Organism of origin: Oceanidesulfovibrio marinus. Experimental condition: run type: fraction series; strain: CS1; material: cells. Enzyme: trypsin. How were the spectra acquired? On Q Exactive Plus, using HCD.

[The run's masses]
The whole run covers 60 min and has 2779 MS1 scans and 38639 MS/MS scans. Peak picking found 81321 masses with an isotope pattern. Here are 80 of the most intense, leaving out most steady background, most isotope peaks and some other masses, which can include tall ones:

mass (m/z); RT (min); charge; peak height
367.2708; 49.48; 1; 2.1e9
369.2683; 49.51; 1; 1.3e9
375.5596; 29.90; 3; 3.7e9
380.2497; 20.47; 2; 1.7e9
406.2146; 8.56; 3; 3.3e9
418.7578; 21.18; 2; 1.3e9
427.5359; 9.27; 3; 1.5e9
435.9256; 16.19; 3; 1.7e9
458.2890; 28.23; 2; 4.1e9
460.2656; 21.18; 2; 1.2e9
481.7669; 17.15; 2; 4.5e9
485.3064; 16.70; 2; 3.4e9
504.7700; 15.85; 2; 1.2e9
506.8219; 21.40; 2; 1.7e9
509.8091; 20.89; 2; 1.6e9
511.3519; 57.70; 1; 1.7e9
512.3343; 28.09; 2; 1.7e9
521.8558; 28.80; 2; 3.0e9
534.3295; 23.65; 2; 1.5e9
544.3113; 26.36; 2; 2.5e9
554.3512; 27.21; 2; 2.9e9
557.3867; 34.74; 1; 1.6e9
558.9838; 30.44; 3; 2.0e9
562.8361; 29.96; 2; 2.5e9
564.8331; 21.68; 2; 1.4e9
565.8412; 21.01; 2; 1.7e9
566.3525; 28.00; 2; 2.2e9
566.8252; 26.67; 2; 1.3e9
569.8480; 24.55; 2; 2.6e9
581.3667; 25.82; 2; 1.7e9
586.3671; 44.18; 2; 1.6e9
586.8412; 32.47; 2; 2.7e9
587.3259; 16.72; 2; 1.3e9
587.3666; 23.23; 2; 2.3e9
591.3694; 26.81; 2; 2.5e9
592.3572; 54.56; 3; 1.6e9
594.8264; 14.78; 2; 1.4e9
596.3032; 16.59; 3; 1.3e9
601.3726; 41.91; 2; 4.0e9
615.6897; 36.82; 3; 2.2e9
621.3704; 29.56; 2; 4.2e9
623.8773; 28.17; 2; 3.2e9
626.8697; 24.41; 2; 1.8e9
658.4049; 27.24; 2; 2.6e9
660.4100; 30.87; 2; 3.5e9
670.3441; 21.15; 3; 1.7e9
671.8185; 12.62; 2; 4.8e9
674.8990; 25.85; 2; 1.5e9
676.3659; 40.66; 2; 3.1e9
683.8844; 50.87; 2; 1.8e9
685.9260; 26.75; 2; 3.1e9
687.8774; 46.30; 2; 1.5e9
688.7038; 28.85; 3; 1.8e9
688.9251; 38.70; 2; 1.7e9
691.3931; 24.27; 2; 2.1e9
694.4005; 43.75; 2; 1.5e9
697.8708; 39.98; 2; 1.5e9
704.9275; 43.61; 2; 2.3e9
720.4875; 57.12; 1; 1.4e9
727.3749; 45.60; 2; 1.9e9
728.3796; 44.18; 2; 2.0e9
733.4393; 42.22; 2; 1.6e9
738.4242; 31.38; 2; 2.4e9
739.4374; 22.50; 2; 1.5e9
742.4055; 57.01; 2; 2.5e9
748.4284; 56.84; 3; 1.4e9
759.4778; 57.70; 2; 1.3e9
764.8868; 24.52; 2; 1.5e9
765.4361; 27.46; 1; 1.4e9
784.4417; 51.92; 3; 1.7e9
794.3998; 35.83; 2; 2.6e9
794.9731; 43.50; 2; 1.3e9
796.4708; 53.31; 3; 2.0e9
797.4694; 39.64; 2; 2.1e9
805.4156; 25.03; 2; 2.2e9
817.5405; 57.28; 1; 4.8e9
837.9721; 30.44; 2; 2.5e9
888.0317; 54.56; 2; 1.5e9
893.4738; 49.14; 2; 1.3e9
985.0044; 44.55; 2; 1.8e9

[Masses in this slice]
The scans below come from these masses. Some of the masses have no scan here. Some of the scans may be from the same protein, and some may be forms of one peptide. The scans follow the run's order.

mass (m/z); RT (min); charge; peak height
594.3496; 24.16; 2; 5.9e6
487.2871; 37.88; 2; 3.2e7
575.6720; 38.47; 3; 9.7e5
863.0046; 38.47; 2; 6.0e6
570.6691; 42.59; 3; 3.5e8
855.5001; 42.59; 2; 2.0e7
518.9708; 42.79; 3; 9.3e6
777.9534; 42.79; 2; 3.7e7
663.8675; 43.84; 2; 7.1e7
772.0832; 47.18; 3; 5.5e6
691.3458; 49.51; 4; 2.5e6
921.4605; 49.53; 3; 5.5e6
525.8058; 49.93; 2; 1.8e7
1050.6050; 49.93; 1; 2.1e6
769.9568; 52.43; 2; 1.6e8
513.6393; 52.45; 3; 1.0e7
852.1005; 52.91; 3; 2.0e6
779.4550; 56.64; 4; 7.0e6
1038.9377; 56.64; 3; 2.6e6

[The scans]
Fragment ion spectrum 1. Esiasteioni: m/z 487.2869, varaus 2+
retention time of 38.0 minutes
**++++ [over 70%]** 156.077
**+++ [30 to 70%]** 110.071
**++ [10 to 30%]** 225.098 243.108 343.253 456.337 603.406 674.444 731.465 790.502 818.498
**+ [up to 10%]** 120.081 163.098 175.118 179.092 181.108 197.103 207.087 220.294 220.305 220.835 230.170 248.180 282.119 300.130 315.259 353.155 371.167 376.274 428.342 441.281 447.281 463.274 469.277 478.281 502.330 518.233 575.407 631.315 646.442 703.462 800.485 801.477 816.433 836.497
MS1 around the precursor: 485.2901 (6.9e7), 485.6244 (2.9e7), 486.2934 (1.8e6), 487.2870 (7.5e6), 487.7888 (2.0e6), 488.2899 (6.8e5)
Match: (tmt)-LLFAGSH
Estimated probability: 0.99
Protein: Transketolase (E8L03_20690, A0ABX6NNI3)
Peak annotations:
y1+ +H	156.08
y2+ +S	243.11
y3+ +G	300.13
y4+ +A	371.17
y5+ +F	518.23
y6+ +L	631.32
b1+ +(tmt)-L	343.25
b2+ +L	456.34
b3+ +F	603.41
b4+ +A	674.44
b5+ +G	731.47
b6+ +S	818.50
y2-H2O+	225.10
y3-H2O+	282.12
y4-H2O+	353.16
b6-H2O+	800.49
a1+	315.26
a2+	428.34
a3+	575.41
a6+	790.50
precursor-H2O++	478.28
imm. H	110.07
imm. F	120.08
whole tag	230.17

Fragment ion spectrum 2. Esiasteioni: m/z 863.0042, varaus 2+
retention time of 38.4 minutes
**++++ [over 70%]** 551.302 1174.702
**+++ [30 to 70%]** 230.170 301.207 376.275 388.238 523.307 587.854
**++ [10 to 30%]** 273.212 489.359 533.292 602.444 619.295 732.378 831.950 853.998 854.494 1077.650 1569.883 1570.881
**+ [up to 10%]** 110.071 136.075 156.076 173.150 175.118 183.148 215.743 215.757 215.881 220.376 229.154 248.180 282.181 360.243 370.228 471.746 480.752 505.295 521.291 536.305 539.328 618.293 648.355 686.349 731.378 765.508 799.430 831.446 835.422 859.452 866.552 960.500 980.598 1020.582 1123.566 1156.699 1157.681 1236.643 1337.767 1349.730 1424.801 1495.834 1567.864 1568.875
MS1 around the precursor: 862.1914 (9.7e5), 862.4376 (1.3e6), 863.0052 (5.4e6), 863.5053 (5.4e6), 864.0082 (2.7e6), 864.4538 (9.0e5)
Match: (tmt)-ASYPPNTYILK(tmt)
Estimated probability: 0.99
Protein: Hydrogenase iron-sulfur subunit (DQK91_16365, A0A6P1ZGL7)
Peak annotations:
y1+ +K(tmt)	376.28
y2+ +L	489.36
y3+ +I	602.44
y4+ +Y	765.51
y5+ +T	866.55
y6+ +N	980.60
y7+ +P	1077.65
y7++	539.33
y8+ +P	1174.70
y8++	587.85
y9+ +Y	1337.77
y10+ +S	1424.80
b1+ +(tmt)-A	301.21
b2+ +S	388.24
b3+ +Y	551.30
b4+ +P	648.36
b6+ +PN	859.45
b7+ +T	960.50
b8+ +Y	1123.57
b9+ +I	1236.64
b10+ +L	1349.73
y8-H2O+	1156.70
y8-NH3+	1157.68
b2-H2O+	370.23
b3-H2O+	533.29
a1+	273.21
a2+	360.24
a3+	523.31
precursor-H2O++	854.00
precursor-NH3++	854.49
int. PPNTYI	686.35
imm. Y	136.08
whole tag	230.17

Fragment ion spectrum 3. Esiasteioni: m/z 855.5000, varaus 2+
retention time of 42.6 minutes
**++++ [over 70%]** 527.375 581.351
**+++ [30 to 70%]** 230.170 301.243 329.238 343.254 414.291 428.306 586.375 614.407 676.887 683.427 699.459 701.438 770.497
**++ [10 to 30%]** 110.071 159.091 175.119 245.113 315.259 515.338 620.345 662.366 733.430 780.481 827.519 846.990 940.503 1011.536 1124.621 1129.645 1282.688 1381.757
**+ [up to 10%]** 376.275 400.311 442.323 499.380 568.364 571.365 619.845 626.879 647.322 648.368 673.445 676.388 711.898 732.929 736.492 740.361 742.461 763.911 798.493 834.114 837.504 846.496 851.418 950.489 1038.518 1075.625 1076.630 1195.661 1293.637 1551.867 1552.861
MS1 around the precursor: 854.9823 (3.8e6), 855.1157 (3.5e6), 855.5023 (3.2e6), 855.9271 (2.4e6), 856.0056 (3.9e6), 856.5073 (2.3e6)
Match: (tmt)-VVSAIAPFDGHVLR
Estimated probability: 0.99
Protein: HlyD family efflux transporter periplasmic adaptor subunit (DQK91_13225, A0A6P1ZES9)
Peak annotations:
y1+ +R	175.12
y5+	581.35
y8+ +PFD	940.50
y9+ +A	1011.54
y10+ +I	1124.62
y11+ +A	1195.66
y12+ +S	1282.69
y13+ +V	1381.76
b1+ +(tmt)-V	329.24
b2+ +V	428.31
b3+ +S	515.34
b4+ +A	586.38
b5+ +I	699.46
b6+ +A	770.50
b9+ +PFD	1129.65
b11++ +GH	662.37
b12++ +V	711.90
b4-H2O+	568.36
a1+	301.24
a2+	400.31
precursor-H2O++	846.50
precursor-NH3++	846.99
imm. H	110.07
whole tag	230.17

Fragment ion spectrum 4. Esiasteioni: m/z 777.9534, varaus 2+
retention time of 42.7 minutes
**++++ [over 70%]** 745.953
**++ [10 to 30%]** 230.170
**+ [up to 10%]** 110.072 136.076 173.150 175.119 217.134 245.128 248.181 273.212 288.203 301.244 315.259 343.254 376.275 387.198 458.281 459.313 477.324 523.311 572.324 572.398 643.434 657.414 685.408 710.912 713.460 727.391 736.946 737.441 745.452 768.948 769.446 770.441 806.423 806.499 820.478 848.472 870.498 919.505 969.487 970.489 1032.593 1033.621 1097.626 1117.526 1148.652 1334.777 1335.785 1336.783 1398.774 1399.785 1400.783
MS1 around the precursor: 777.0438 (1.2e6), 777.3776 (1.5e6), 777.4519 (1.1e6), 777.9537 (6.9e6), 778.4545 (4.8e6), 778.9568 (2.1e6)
Match: (tmt)-LDNIYALM(ox)K(tmt)
Estimated probability: 0.99
Protein: Hydrogenase iron-sulfur subunit (DQK91_16365, A0A6P1ZGL7)
Peak annotations:
y1+ +K(tmt)	376.28
y2+ +M(ox)	523.31
y5+ +YAL	870.50
y7+ +NI	1097.63
b1+ +(tmt)-L	343.25
b2+ +D	458.28
b3+ +N	572.32
b4+ +I	685.41
b5+ +Y	848.47
b6+ +A	919.51
b7+ +L	1032.59
y2-CH4SO+	459.31
y3-CH4SO+	572.40
y4-CH4SO+	643.43
y5-CH4SO+	806.50
y7-CH4SO+	1033.62
y8-CH4SO+	1148.65
a1+	315.26
a4+	657.41
a5+	820.48
precursor-CH4SO++	745.95
precursor-H2O++	768.95
imm. Y	136.08
whole tag	230.17
precursor-H2O++ 13C	769.45

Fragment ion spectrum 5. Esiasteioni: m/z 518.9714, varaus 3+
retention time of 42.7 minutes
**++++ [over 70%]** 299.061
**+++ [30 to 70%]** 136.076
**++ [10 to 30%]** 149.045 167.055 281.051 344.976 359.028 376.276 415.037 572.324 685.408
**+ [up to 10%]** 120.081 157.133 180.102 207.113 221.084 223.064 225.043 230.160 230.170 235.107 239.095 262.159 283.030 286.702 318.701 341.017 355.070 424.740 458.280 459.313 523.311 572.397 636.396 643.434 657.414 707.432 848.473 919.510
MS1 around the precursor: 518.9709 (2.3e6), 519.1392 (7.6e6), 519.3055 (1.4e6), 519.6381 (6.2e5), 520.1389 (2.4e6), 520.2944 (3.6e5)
The same neutral mass as scan 4, in a different charge state and at about the same time. The peaks in common include scan 4's b2+, b3+, b4+, b5+, b6+, y1+ and y2+.
Match: (tmt)-LDNIYALM(ox)K(tmt)
Estimated probability: 0.99
Protein: Hydrogenase iron-sulfur subunit (DQK91_16365, A0A6P1ZGL7)
Peak annotations:
y1+ +K(tmt)	376.28
y2+ +M(ox)	523.31
y2++	262.16
y3+ +L	636.40
y3++	318.70
y4+ +A	707.43
b2+ +(tmt)-LD	458.28
b3+ +N	572.32
b4+ +I	685.41
b5+ +Y	848.47
b6+ +A	919.51
y2-CH4SO+	459.31
y2-CH4SO++	230.16
y3-CH4SO+	572.40
y3-CH4SO++	286.70
y4-CH4SO+	643.43
a4+	657.41
imm. Y	136.08
whole tag	230.17

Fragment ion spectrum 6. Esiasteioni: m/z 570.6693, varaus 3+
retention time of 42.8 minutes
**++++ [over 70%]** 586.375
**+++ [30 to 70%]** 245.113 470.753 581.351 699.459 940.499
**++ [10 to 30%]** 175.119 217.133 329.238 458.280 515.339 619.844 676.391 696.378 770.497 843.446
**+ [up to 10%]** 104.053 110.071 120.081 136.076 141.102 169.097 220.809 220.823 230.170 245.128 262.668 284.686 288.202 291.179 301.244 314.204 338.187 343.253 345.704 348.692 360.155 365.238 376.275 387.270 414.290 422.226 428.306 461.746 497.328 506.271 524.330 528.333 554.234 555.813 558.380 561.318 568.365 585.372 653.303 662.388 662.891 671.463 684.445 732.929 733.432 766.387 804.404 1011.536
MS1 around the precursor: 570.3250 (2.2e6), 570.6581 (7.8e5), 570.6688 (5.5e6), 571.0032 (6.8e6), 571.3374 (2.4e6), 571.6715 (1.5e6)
The same neutral mass as scan 3, at another charge and at about the same time. Shared peaks include scan 3's b3+, b4+, b5+, b6+, y1+, y5+, y8+ and y9+.
Match: (tmt)-VVSAIAPFDGHVLR
Estimated probability: 0.99
Protein: HlyD family efflux transporter periplasmic adaptor subunit (DQK91_13225, A0A6P1ZES9)
Peak annotations:
y1+ +R	175.12
y2+ +L	288.20
y3+ +V	387.27
y4+ +H	524.33
y4++	262.67
y5+ +G	581.35
y5++	291.18
y6+ +D	696.38
y6++	348.69
y7+ +F	843.45
y7++	422.23
y8+ +P	940.50
y8++	470.75
y9+ +A	1011.54
y9++	506.27
b1+ +(tmt)-V	329.24
b2+ +V	428.31
b3+ +S	515.34
b4+ +A	586.38
b5+ +I	699.46
b6+ +A	770.50
y8-H2O++	461.75
b3-H2O+	497.33
b4-H2O+	568.37
a1+	301.24
a4+	558.38
a5+	671.46
int. AP-CO	141.10
int. AP	169.10
int. PF-CO	217.13
int. PF	245.13
int. PFD	360.16
int. PFDGH	554.23
int. PFDGHV	653.30
imm. H	110.07
imm. F	120.08
whole tag	230.17

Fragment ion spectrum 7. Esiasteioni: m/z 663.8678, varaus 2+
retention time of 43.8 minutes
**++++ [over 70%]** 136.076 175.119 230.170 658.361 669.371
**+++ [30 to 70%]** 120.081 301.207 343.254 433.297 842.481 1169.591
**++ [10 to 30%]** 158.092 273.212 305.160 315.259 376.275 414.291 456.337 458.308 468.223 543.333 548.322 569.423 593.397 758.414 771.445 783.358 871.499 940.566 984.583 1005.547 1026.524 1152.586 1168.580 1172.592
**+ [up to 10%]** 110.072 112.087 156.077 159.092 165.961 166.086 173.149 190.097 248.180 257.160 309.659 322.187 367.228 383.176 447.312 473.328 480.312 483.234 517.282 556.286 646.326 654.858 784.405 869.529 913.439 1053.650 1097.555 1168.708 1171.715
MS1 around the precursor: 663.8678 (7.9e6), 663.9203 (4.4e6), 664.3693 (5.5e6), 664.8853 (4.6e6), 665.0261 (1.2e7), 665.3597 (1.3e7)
Match: (tmt)-ALEDIAYFR
Estimated probability: 0.99
Protein: Transketolase (E8L03_20690, A0ABX6NNI3)
Peak annotations:
y1+ +R	175.12
y2+ +F	322.19
y4+ +AY	556.29
y5+ +I	669.37
y6+ +D	784.41
y7+ +E	913.44
y8+ +L	1026.52
b1+ +(tmt)-A	301.21
b2+ +L	414.29
b3+ +E	543.33
b4+ +D	658.36
b5+ +I	771.45
b6+ +A	842.48
b7+ +Y	1005.55
y1-NH3+	158.09
y2-NH3+	305.16
y3-NH3+	468.22
a1+	273.21
precursor-H2O++	654.86
imm. R-NH3	112.09
imm. F	120.08
imm. Y	136.08
whole tag	230.17

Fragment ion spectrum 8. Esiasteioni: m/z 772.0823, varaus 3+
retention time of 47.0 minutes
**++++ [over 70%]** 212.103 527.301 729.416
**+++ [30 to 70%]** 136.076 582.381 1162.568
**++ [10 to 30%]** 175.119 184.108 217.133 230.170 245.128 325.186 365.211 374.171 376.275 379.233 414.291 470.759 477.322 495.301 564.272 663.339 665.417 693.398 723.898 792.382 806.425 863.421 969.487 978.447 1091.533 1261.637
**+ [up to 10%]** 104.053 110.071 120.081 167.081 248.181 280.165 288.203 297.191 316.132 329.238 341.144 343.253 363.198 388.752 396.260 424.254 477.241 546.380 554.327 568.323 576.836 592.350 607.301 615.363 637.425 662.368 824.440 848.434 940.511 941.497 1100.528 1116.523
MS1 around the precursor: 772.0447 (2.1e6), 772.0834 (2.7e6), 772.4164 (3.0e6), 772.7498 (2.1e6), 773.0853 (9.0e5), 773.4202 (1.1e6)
Match: (tmt)-LAPAM(ox)PNLVALDAEVSNSTR
Estimated probability: 0.99
Protein: Transketolase (E8L03_20690, A0ABX6NNI3)
Peak annotations:
y1+ +R	175.12
y3+ +ST	363.20
y4+ +N	477.24
y5+ +S	564.27
y6+ +V	663.34
y7+ +E	792.38
y8+ +A	863.42
y9+ +D	978.45
y10+ +L	1091.53
y11+ +A	1162.57
y12+ +V	1261.64
b1+ +(tmt)-L	343.25
b2+ +A	414.29
b4+ +PA	582.38
b5+ +M(ox)	729.42
b7+ +PN	940.51
b5-CH4SO+	665.42
int. PAM(ox)	316.13
int. PNL	325.19
int. PNLV	424.25
imm. M	104.05
whole tag	230.17
Likely co-fragmented peptide: (tmt)-VGFESGYM(ox)PFEMTDTK(tmt) (3+), giving y1+ 376.28, y2+ 477.32, y3+ 592.35, b4+ 662.37, y4+ 693.40, b6+ 806.43, y5+ 824.44, b7+ 969.49, b8+ 1116.52

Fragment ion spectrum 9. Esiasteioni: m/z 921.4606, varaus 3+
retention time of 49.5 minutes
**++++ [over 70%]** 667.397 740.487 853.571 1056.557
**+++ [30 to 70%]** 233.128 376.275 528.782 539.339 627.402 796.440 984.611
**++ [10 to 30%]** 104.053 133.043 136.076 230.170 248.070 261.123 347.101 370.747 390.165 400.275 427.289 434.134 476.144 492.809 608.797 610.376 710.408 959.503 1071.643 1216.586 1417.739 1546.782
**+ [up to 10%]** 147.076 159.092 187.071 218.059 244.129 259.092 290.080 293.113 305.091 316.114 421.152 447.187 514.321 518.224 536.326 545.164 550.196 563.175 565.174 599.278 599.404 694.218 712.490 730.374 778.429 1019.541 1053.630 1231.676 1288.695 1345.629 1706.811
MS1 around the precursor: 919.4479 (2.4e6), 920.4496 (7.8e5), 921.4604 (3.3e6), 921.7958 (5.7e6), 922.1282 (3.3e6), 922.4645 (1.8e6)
Match: (tmt)-GIGGIIIMSC(cam)GEEC(cam)PYEGAYK(tmt)
Estimated probability: 0.99
Protein: Hydrogenase iron-sulfur subunit (DQK91_16365, A0A6P1ZGL7)
Peak annotations:
y1+ +K(tmt)	376.28
y2+ +Y	539.34
y3+ +A	610.38
y4+ +G	667.40
y5+ +E	796.44
y6+ +Y	959.50
y7+ +P	1056.56
y7++	528.78
y8+ +C(cam)	1216.59
y8++	608.80
y9+ +E	1345.63
b2+ +(tmt)-GI	400.28
b4+ +GG	514.32
b5+ +I	627.40
b6+ +I	740.49
b7+ +I	853.57
b8+ +M	984.61
b9+ +S	1071.64
b10+ +C(cam)	1231.68
b11+ +G	1288.70
b12+ +E	1417.74
b13+ +E	1546.78
b14+ +C(cam)	1706.81
y5-H2O+	778.43
b9-H2O+	1053.63
a5+	599.40
a6+	712.49
int. GE	187.07
int. C(cam)G	218.06
int. PY-CO	233.13
int. SC(cam)	248.07
int. EE	259.09
int. PY	261.12
int. EC(cam)	290.08
int. YE	293.11
int. SC(cam)G	305.09
int. GEE	316.11
int. C(cam)GE	347.10
int. PYE	390.17
int. C(cam)PY	421.15
int. SC(cam)GE	434.13
int. PYEG	447.19
int. C(cam)GEE	476.14
int. PYEGA	518.22
int. EC(cam)PY	550.20
imm. M	104.05
imm. C(cam)	133.04
imm. Y	136.08
whole tag	230.17

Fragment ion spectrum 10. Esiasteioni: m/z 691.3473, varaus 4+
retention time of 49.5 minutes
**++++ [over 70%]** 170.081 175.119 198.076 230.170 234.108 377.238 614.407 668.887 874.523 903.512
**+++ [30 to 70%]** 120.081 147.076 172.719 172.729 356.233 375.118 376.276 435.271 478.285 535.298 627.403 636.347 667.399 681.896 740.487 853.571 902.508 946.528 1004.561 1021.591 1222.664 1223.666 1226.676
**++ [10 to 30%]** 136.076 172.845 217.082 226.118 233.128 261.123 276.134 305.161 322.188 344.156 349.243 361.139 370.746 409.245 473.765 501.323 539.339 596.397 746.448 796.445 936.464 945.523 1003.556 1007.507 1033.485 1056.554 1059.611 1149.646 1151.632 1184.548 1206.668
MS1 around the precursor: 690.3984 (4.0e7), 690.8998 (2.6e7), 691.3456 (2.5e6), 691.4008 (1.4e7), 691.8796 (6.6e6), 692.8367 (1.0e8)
Same neutral mass as scan 9, at another charge and at about the same time. Shared peaks include scan 9's b5+, b6+, b7+, y1+, y2+, y4+, y5+ and y7+.
Match: (tmt)-GIGGIIIMSC(cam)GEEC(cam)PYEGAYK(tmt)
Estimated probability: 0.90
Protein: Hydrogenase iron-sulfur subunit (DQK91_16365, A0A6P1ZGL7)
Peak annotations:
y1+ +K(tmt)	376.28
y2+ +Y	539.34
y4+ +GA	667.40
y5+ +E	796.45
y7+ +PY	1056.55
b5+	627.40
b6+ +I	740.49
b7+ +I	853.57
imm. Y	136.08
whole tag	230.17
Likely co-fragmented peptide: (tmt)-FTPVAAEIFR (2+), giving y1+ 175.12, y2+ 322.19, y3+ 435.27, b2+ 478.29, y8+ 902.51, b7+ 945.52, y9+ 1003.56

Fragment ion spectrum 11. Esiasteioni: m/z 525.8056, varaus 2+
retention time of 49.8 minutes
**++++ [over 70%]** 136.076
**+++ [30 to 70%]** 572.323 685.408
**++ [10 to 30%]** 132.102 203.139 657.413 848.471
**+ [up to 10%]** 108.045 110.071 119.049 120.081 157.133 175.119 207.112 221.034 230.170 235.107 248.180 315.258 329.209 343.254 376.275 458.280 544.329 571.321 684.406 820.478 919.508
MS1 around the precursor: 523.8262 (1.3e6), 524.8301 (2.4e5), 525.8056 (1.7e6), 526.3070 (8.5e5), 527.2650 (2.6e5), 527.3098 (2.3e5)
Compared with scan 4, the neutral mass is about 504.30 Da lighter. Recurring here: scan 4's b1+, b2+, b3+, b4+, b5+ and b6+.
Match: (tmt)-LDNIYAL
Estimated probability: 0.99
Protein: Hydrogenase iron-sulfur subunit (DQK91_16365, A0A6P1ZGL7)
Peak annotations:
y1+ +L	132.10
y2+ +A	203.14
b1+ +(tmt)-L	343.25
b2+ +D	458.28
b3+ +N	572.32
b4+ +I	685.41
b5+ +Y	848.47
b6+ +A	919.51
a1+	315.26
a3+	544.33
a4+	657.41
a5+	820.48
int. YA-CO	207.11
int. YA	235.11
imm. Y	136.08
whole tag	230.17

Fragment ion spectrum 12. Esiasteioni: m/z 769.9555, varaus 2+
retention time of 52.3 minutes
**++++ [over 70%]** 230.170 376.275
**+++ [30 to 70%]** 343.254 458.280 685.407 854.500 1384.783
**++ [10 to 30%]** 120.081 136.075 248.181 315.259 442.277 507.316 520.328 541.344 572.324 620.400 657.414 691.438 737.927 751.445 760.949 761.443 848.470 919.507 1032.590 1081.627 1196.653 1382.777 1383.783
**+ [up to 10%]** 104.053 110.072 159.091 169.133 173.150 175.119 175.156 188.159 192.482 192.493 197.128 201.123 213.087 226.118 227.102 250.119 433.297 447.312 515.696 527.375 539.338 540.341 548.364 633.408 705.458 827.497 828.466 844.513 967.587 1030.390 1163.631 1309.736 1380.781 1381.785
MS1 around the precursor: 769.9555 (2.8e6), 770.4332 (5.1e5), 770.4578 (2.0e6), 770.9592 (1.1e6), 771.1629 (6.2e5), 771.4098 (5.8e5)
Against scan 4, this peptide measures about 16.00 Da lighter. Shared peaks include scan 4's b1+, b2+, b3+, b4+, b5+, b6+, b7+ and y1+. Shifted by that mass: that scan's y2+ to 507.32, y5+ to 854.50, y7+ to 1081.63.
Match: (tmt)-LDNIYALMK(tmt)
Estimated probability: 0.99
Protein: Hydrogenase iron-sulfur subunit (DQK91_16365, A0A6P1ZGL7)
Peak annotations:
y1+ +K(tmt)	376.28
y2+ +M	507.32
y3+ +L	620.40
y4+ +A	691.44
y5+ +Y	854.50
y6+ +I	967.59
y7+ +N	1081.63
y8+ +D	1196.65
b1+ +(tmt)-L	343.25
b2+ +D	458.28
b3+ +N	572.32
b4+ +I	685.41
b5+ +Y	848.47
b6+ +A	919.51
b7+ +L	1032.59
b8+ +M	1163.63
a1+	315.26
a4+	657.41
precursor-H2O++	760.95
precursor-NH3++	761.44
imm. M	104.05
imm. Y	136.08
whole tag	230.17

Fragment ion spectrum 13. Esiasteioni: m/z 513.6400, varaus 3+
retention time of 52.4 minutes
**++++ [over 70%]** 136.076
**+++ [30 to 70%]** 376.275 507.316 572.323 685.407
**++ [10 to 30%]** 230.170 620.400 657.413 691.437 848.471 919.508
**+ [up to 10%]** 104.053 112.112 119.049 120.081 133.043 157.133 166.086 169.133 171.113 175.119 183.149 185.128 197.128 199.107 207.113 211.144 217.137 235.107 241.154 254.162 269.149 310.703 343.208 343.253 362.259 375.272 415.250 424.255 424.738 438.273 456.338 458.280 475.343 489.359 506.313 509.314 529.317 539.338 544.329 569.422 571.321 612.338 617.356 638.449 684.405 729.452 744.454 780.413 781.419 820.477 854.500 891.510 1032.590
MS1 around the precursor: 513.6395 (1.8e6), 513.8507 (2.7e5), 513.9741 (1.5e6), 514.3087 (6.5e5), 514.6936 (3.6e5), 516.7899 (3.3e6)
The same neutral mass as scan 12, in a different charge state and at about the same time. The peaks in common include that scan's b5+, b6+, b7+, y1+, y2+, y3+, y4+ and y5+.
Match: (tmt)-LDNIYALMK(tmt)
Estimated probability: 0.99
Protein: Hydrogenase iron-sulfur subunit (DQK91_16365, A0A6P1ZGL7)
Peak annotations:
y1+ +K(tmt)	376.28
y2+ +M	507.32
y2++	254.16
y3+ +L	620.40
y3++	310.70
y4+ +A	691.44
y5+ +Y	854.50
b1+ +(tmt)-L	343.25
b2+ +D	458.28
b3+ +N	572.32
b4+ +I	685.41
b5+ +Y	848.47
b6+ +A	919.51
b7+ +L	1032.59
a3+	544.33
a4+	657.41
a5+	820.48
a6+	891.51
int. AL-CO	157.13
int. AL	185.13
int. YA-CO	207.11
int. YA	235.11
imm. M	104.05
imm. Y	136.08
whole tag	230.17

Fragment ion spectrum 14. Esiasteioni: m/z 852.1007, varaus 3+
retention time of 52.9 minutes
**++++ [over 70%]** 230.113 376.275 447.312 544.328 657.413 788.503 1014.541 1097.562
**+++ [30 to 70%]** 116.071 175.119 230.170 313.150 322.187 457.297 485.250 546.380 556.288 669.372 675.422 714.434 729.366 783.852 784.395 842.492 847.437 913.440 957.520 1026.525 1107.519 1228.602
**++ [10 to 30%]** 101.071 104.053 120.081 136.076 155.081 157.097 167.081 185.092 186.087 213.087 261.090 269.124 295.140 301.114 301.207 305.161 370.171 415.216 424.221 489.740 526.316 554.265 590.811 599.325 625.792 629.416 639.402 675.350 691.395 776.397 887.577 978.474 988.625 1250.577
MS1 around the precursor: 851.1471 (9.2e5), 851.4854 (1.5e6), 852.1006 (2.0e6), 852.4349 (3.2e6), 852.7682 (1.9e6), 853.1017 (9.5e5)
Against scan 7, the neutral mass is about 1227.56 Da heavier. Shared peaks include scan 7's b1+, y1+, y2+, y4+, y5+, y6+, y7+ and y8+.
Match: (tmt)-AGVSIGQDGPSQMALEDIAYFR
Estimated probability: 0.99
Protein: Transketolase (E8L03_20690, A0ABX6NNI3)
Peak annotations:
y1+ +R	175.12
y2+ +F	322.19
y3+ +Y	485.25
y4+ +A	556.29
y5+ +I	669.37
y6+ +D	784.40
y7+ +E	913.44
y8+ +L	1026.53
y9+ +A	1097.56
y10+ +M	1228.60
b1+ +(tmt)-A	301.21
b3+ +GV	457.30
b4+ +S	544.33
b5+ +I	657.41
b6+ +G	714.43
b7+ +Q	842.49
b8+ +D	957.52
b9+ +G	1014.54
y2-NH3+	305.16
b4-H2O+	526.32
b5-H2O+	639.40
a5+	629.42
int. GP	155.08
int. GV	157.10
int. PS-H2O	167.08
int. PS	185.09
int. GQ	186.09
int. PSQ-H2O	295.14
int. GQD	301.11
int. PSQ	313.15
int. GPSQ	370.17
imm. Q	101.07
imm. M	104.05
imm. F	120.08
imm. Y	136.08
whole tag	230.17

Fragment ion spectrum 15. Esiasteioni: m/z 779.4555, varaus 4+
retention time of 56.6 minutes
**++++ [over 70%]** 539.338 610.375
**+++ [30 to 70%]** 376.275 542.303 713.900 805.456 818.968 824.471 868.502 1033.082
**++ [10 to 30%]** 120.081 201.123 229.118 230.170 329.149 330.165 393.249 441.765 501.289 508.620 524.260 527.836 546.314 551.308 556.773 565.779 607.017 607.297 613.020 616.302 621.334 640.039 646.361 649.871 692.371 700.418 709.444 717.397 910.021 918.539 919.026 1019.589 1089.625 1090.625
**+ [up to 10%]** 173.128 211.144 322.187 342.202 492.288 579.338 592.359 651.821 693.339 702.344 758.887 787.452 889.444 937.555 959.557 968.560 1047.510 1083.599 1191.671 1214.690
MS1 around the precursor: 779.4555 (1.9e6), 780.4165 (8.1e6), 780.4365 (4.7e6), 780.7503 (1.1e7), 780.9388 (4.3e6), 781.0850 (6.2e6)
Match: (tmt)-VGDPVK(tmt)EDQPLVTVELLDVAYK(tmt)
Estimated probability: 0.99
Protein: HlyD family efflux transporter periplasmic adaptor subunit (DQK91_13225, A0A6P1ZES9)
Peak annotations:
y1+ +K(tmt)	376.28
y2+ +Y	539.34
y3+ +A	610.38
y4+ +V	709.44
y5+ +D	824.47
y6+ +L	937.56
b3+ +(tmt)-VGD	501.29
b6++ +PVK(tmt)	527.84
b7++ +E	592.36
b8++ +D	649.87
b9++ +Q	713.90
b11++ +PL	818.97
b12++ +V	868.50
b13++ +T	919.03
b14++ +V	968.56
b15++ +E	1033.08
b16++ +L	1089.63
b13-H2O++	910.02
b14-H2O++	959.56
int. VT-CO	173.13
int. VT	201.12
int. PL	211.14
int. VE	229.12
int. TVE	330.17
int. VEL	342.20
whole tag	230.17

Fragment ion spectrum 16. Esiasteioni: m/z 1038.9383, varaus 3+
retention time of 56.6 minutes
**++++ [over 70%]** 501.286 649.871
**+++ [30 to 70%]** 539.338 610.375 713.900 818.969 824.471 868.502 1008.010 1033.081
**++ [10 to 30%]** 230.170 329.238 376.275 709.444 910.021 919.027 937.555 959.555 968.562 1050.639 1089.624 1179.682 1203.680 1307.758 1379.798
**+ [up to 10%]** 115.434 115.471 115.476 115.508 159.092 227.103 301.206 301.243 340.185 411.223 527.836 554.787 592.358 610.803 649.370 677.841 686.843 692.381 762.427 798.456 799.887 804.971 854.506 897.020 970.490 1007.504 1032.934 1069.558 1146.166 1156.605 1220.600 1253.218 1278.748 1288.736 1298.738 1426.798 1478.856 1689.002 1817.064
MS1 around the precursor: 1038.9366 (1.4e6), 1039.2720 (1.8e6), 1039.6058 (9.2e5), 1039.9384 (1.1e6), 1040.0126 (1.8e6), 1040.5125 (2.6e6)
Same neutral mass as scan 15, in a different charge state and at about the same time. Recurring here: scan 15's b15++, b16++, y1+, y2+, y3+, y4+, y5+ and y6+.
Match: (tmt)-VGDPVK(tmt)EDQPLVTVELLDVAYK(tmt)
Estimated probability: 0.99
Protein: HlyD family efflux transporter periplasmic adaptor subunit (DQK91_13225, A0A6P1ZES9)
Peak annotations:
y1+ +K(tmt)	376.28
y2+ +Y	539.34
y3+ +A	610.38
y4+ +V	709.44
y5+ +D	824.47
y6+ +L	937.56
y7+ +L	1050.64
y8+ +E	1179.68
y9+ +V	1278.75
y10+ +T	1379.80
y11+ +V	1478.86
y13+ +PL	1689.00
y14+ +Q	1817.06
y19++	1307.76
b1+ +(tmt)-V	329.24
b3+ +GD	501.29
b6++ +PVK(tmt)	527.84
b7++ +E	592.36
b8+ +D	1298.74
b8++	649.87
b9+ +Q	1426.80
b9++	713.90
b10++ +P	762.43
b11++ +L	818.97
b12++ +V	868.50
b13++ +T	919.03
b14++ +V	968.56
b15++ +E	1033.08
b16++ +L	1089.62
b17++ +L	1146.17
b18++ +D	1203.68
b19++ +V	1253.22
b20++ +A	1288.74
b13-H2O++	910.02
b14-H2O++	959.56
a1+	301.24
precursor-H2O+++	1032.93
int. PVK(tmt)ED	798.46
whole tag	230.17

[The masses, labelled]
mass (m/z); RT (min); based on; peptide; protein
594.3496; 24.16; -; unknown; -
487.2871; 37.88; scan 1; (tmt)-LLFAGSH; Transketolase (A0ABX6NNI3)
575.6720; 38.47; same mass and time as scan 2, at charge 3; (tmt)-ASYPPNTYILK(tmt); Hydrogenase iron-sulfur subunit (A0A6P1ZGL7)
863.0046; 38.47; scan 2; (tmt)-ASYPPNTYILK(tmt); Hydrogenase iron-sulfur subunit (A0A6P1ZGL7)
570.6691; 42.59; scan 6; (tmt)-VVSAIAPFDGHVLR; HlyD family efflux transporter periplasmic adaptor subunit (A0A6P1ZES9)
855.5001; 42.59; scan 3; (tmt)-VVSAIAPFDGHVLR; HlyD family efflux transporter periplasmic adaptor subunit (A0A6P1ZES9)
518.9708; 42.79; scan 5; (tmt)-LDNIYALM(ox)K(tmt); Hydrogenase iron-sulfur subunit (A0A6P1ZGL7)
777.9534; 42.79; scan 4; (tmt)-LDNIYALM(ox)K(tmt); Hydrogenase iron-sulfur subunit (A0A6P1ZGL7)
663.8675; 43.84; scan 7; (tmt)-ALEDIAYFR; Transketolase (A0ABX6NNI3)
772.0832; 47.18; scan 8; (tmt)-LAPAM(ox)PNLVALDAEVSNSTR; Transketolase (A0ABX6NNI3)
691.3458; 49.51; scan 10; (tmt)-GIGGIIIMSC(cam)GEEC(cam)PYEGAYK(tmt); Hydrogenase iron-sulfur subunit (A0A6P1ZGL7)
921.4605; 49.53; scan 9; (tmt)-GIGGIIIMSC(cam)GEEC(cam)PYEGAYK(tmt); Hydrogenase iron-sulfur subunit (A0A6P1ZGL7)
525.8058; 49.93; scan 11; (tmt)-LDNIYAL; Hydrogenase iron-sulfur subunit (A0A6P1ZGL7)
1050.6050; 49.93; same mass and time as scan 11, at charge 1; (tmt)-LDNIYAL; Hydrogenase iron-sulfur subunit (A0A6P1ZGL7)
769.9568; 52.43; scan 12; (tmt)-LDNIYALMK(tmt); Hydrogenase iron-sulfur subunit (A0A6P1ZGL7)
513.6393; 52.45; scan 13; (tmt)-LDNIYALMK(tmt); Hydrogenase iron-sulfur subunit (A0A6P1ZGL7)
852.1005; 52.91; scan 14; (tmt)-AGVSIGQDGPSQMALEDIAYFR; Transketolase (A0ABX6NNI3)
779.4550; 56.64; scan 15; (tmt)-VGDPVK(tmt)EDQPLVTVELLDVAYK(tmt); HlyD family efflux transporter periplasmic adaptor subunit (A0A6P1ZES9)
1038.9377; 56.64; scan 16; (tmt)-VGDPVK(tmt)EDQPLVTVELLDVAYK(tmt); HlyD family efflux transporter periplasmic adaptor subunit (A0A6P1ZES9)

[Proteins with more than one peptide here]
- Scans 1, 7, 8 and 14: 4 peptides of Transketolase (E8L03_20690, A0ABX6NNI3). These scans cover residues 328-347 and 409-437 of its 618 residues.
- Scans 2, 4, 5, 9, 10, 11, 12 and 13: 4 peptides of Hydrogenase iron-sulfur subunit (DQK91_16365, A0A6P1ZGL7). These scans cover residues 33-43, 62-82 and 88-96 of its 138 residues.
- Scans 3, 6, 15 and 16: 2 peptides of HlyD family efflux transporter periplasmic adaptor subunit (DQK91_13225, A0A6P1ZES9). These scans cover residues 129-150 and 250-263 of its 368 residues.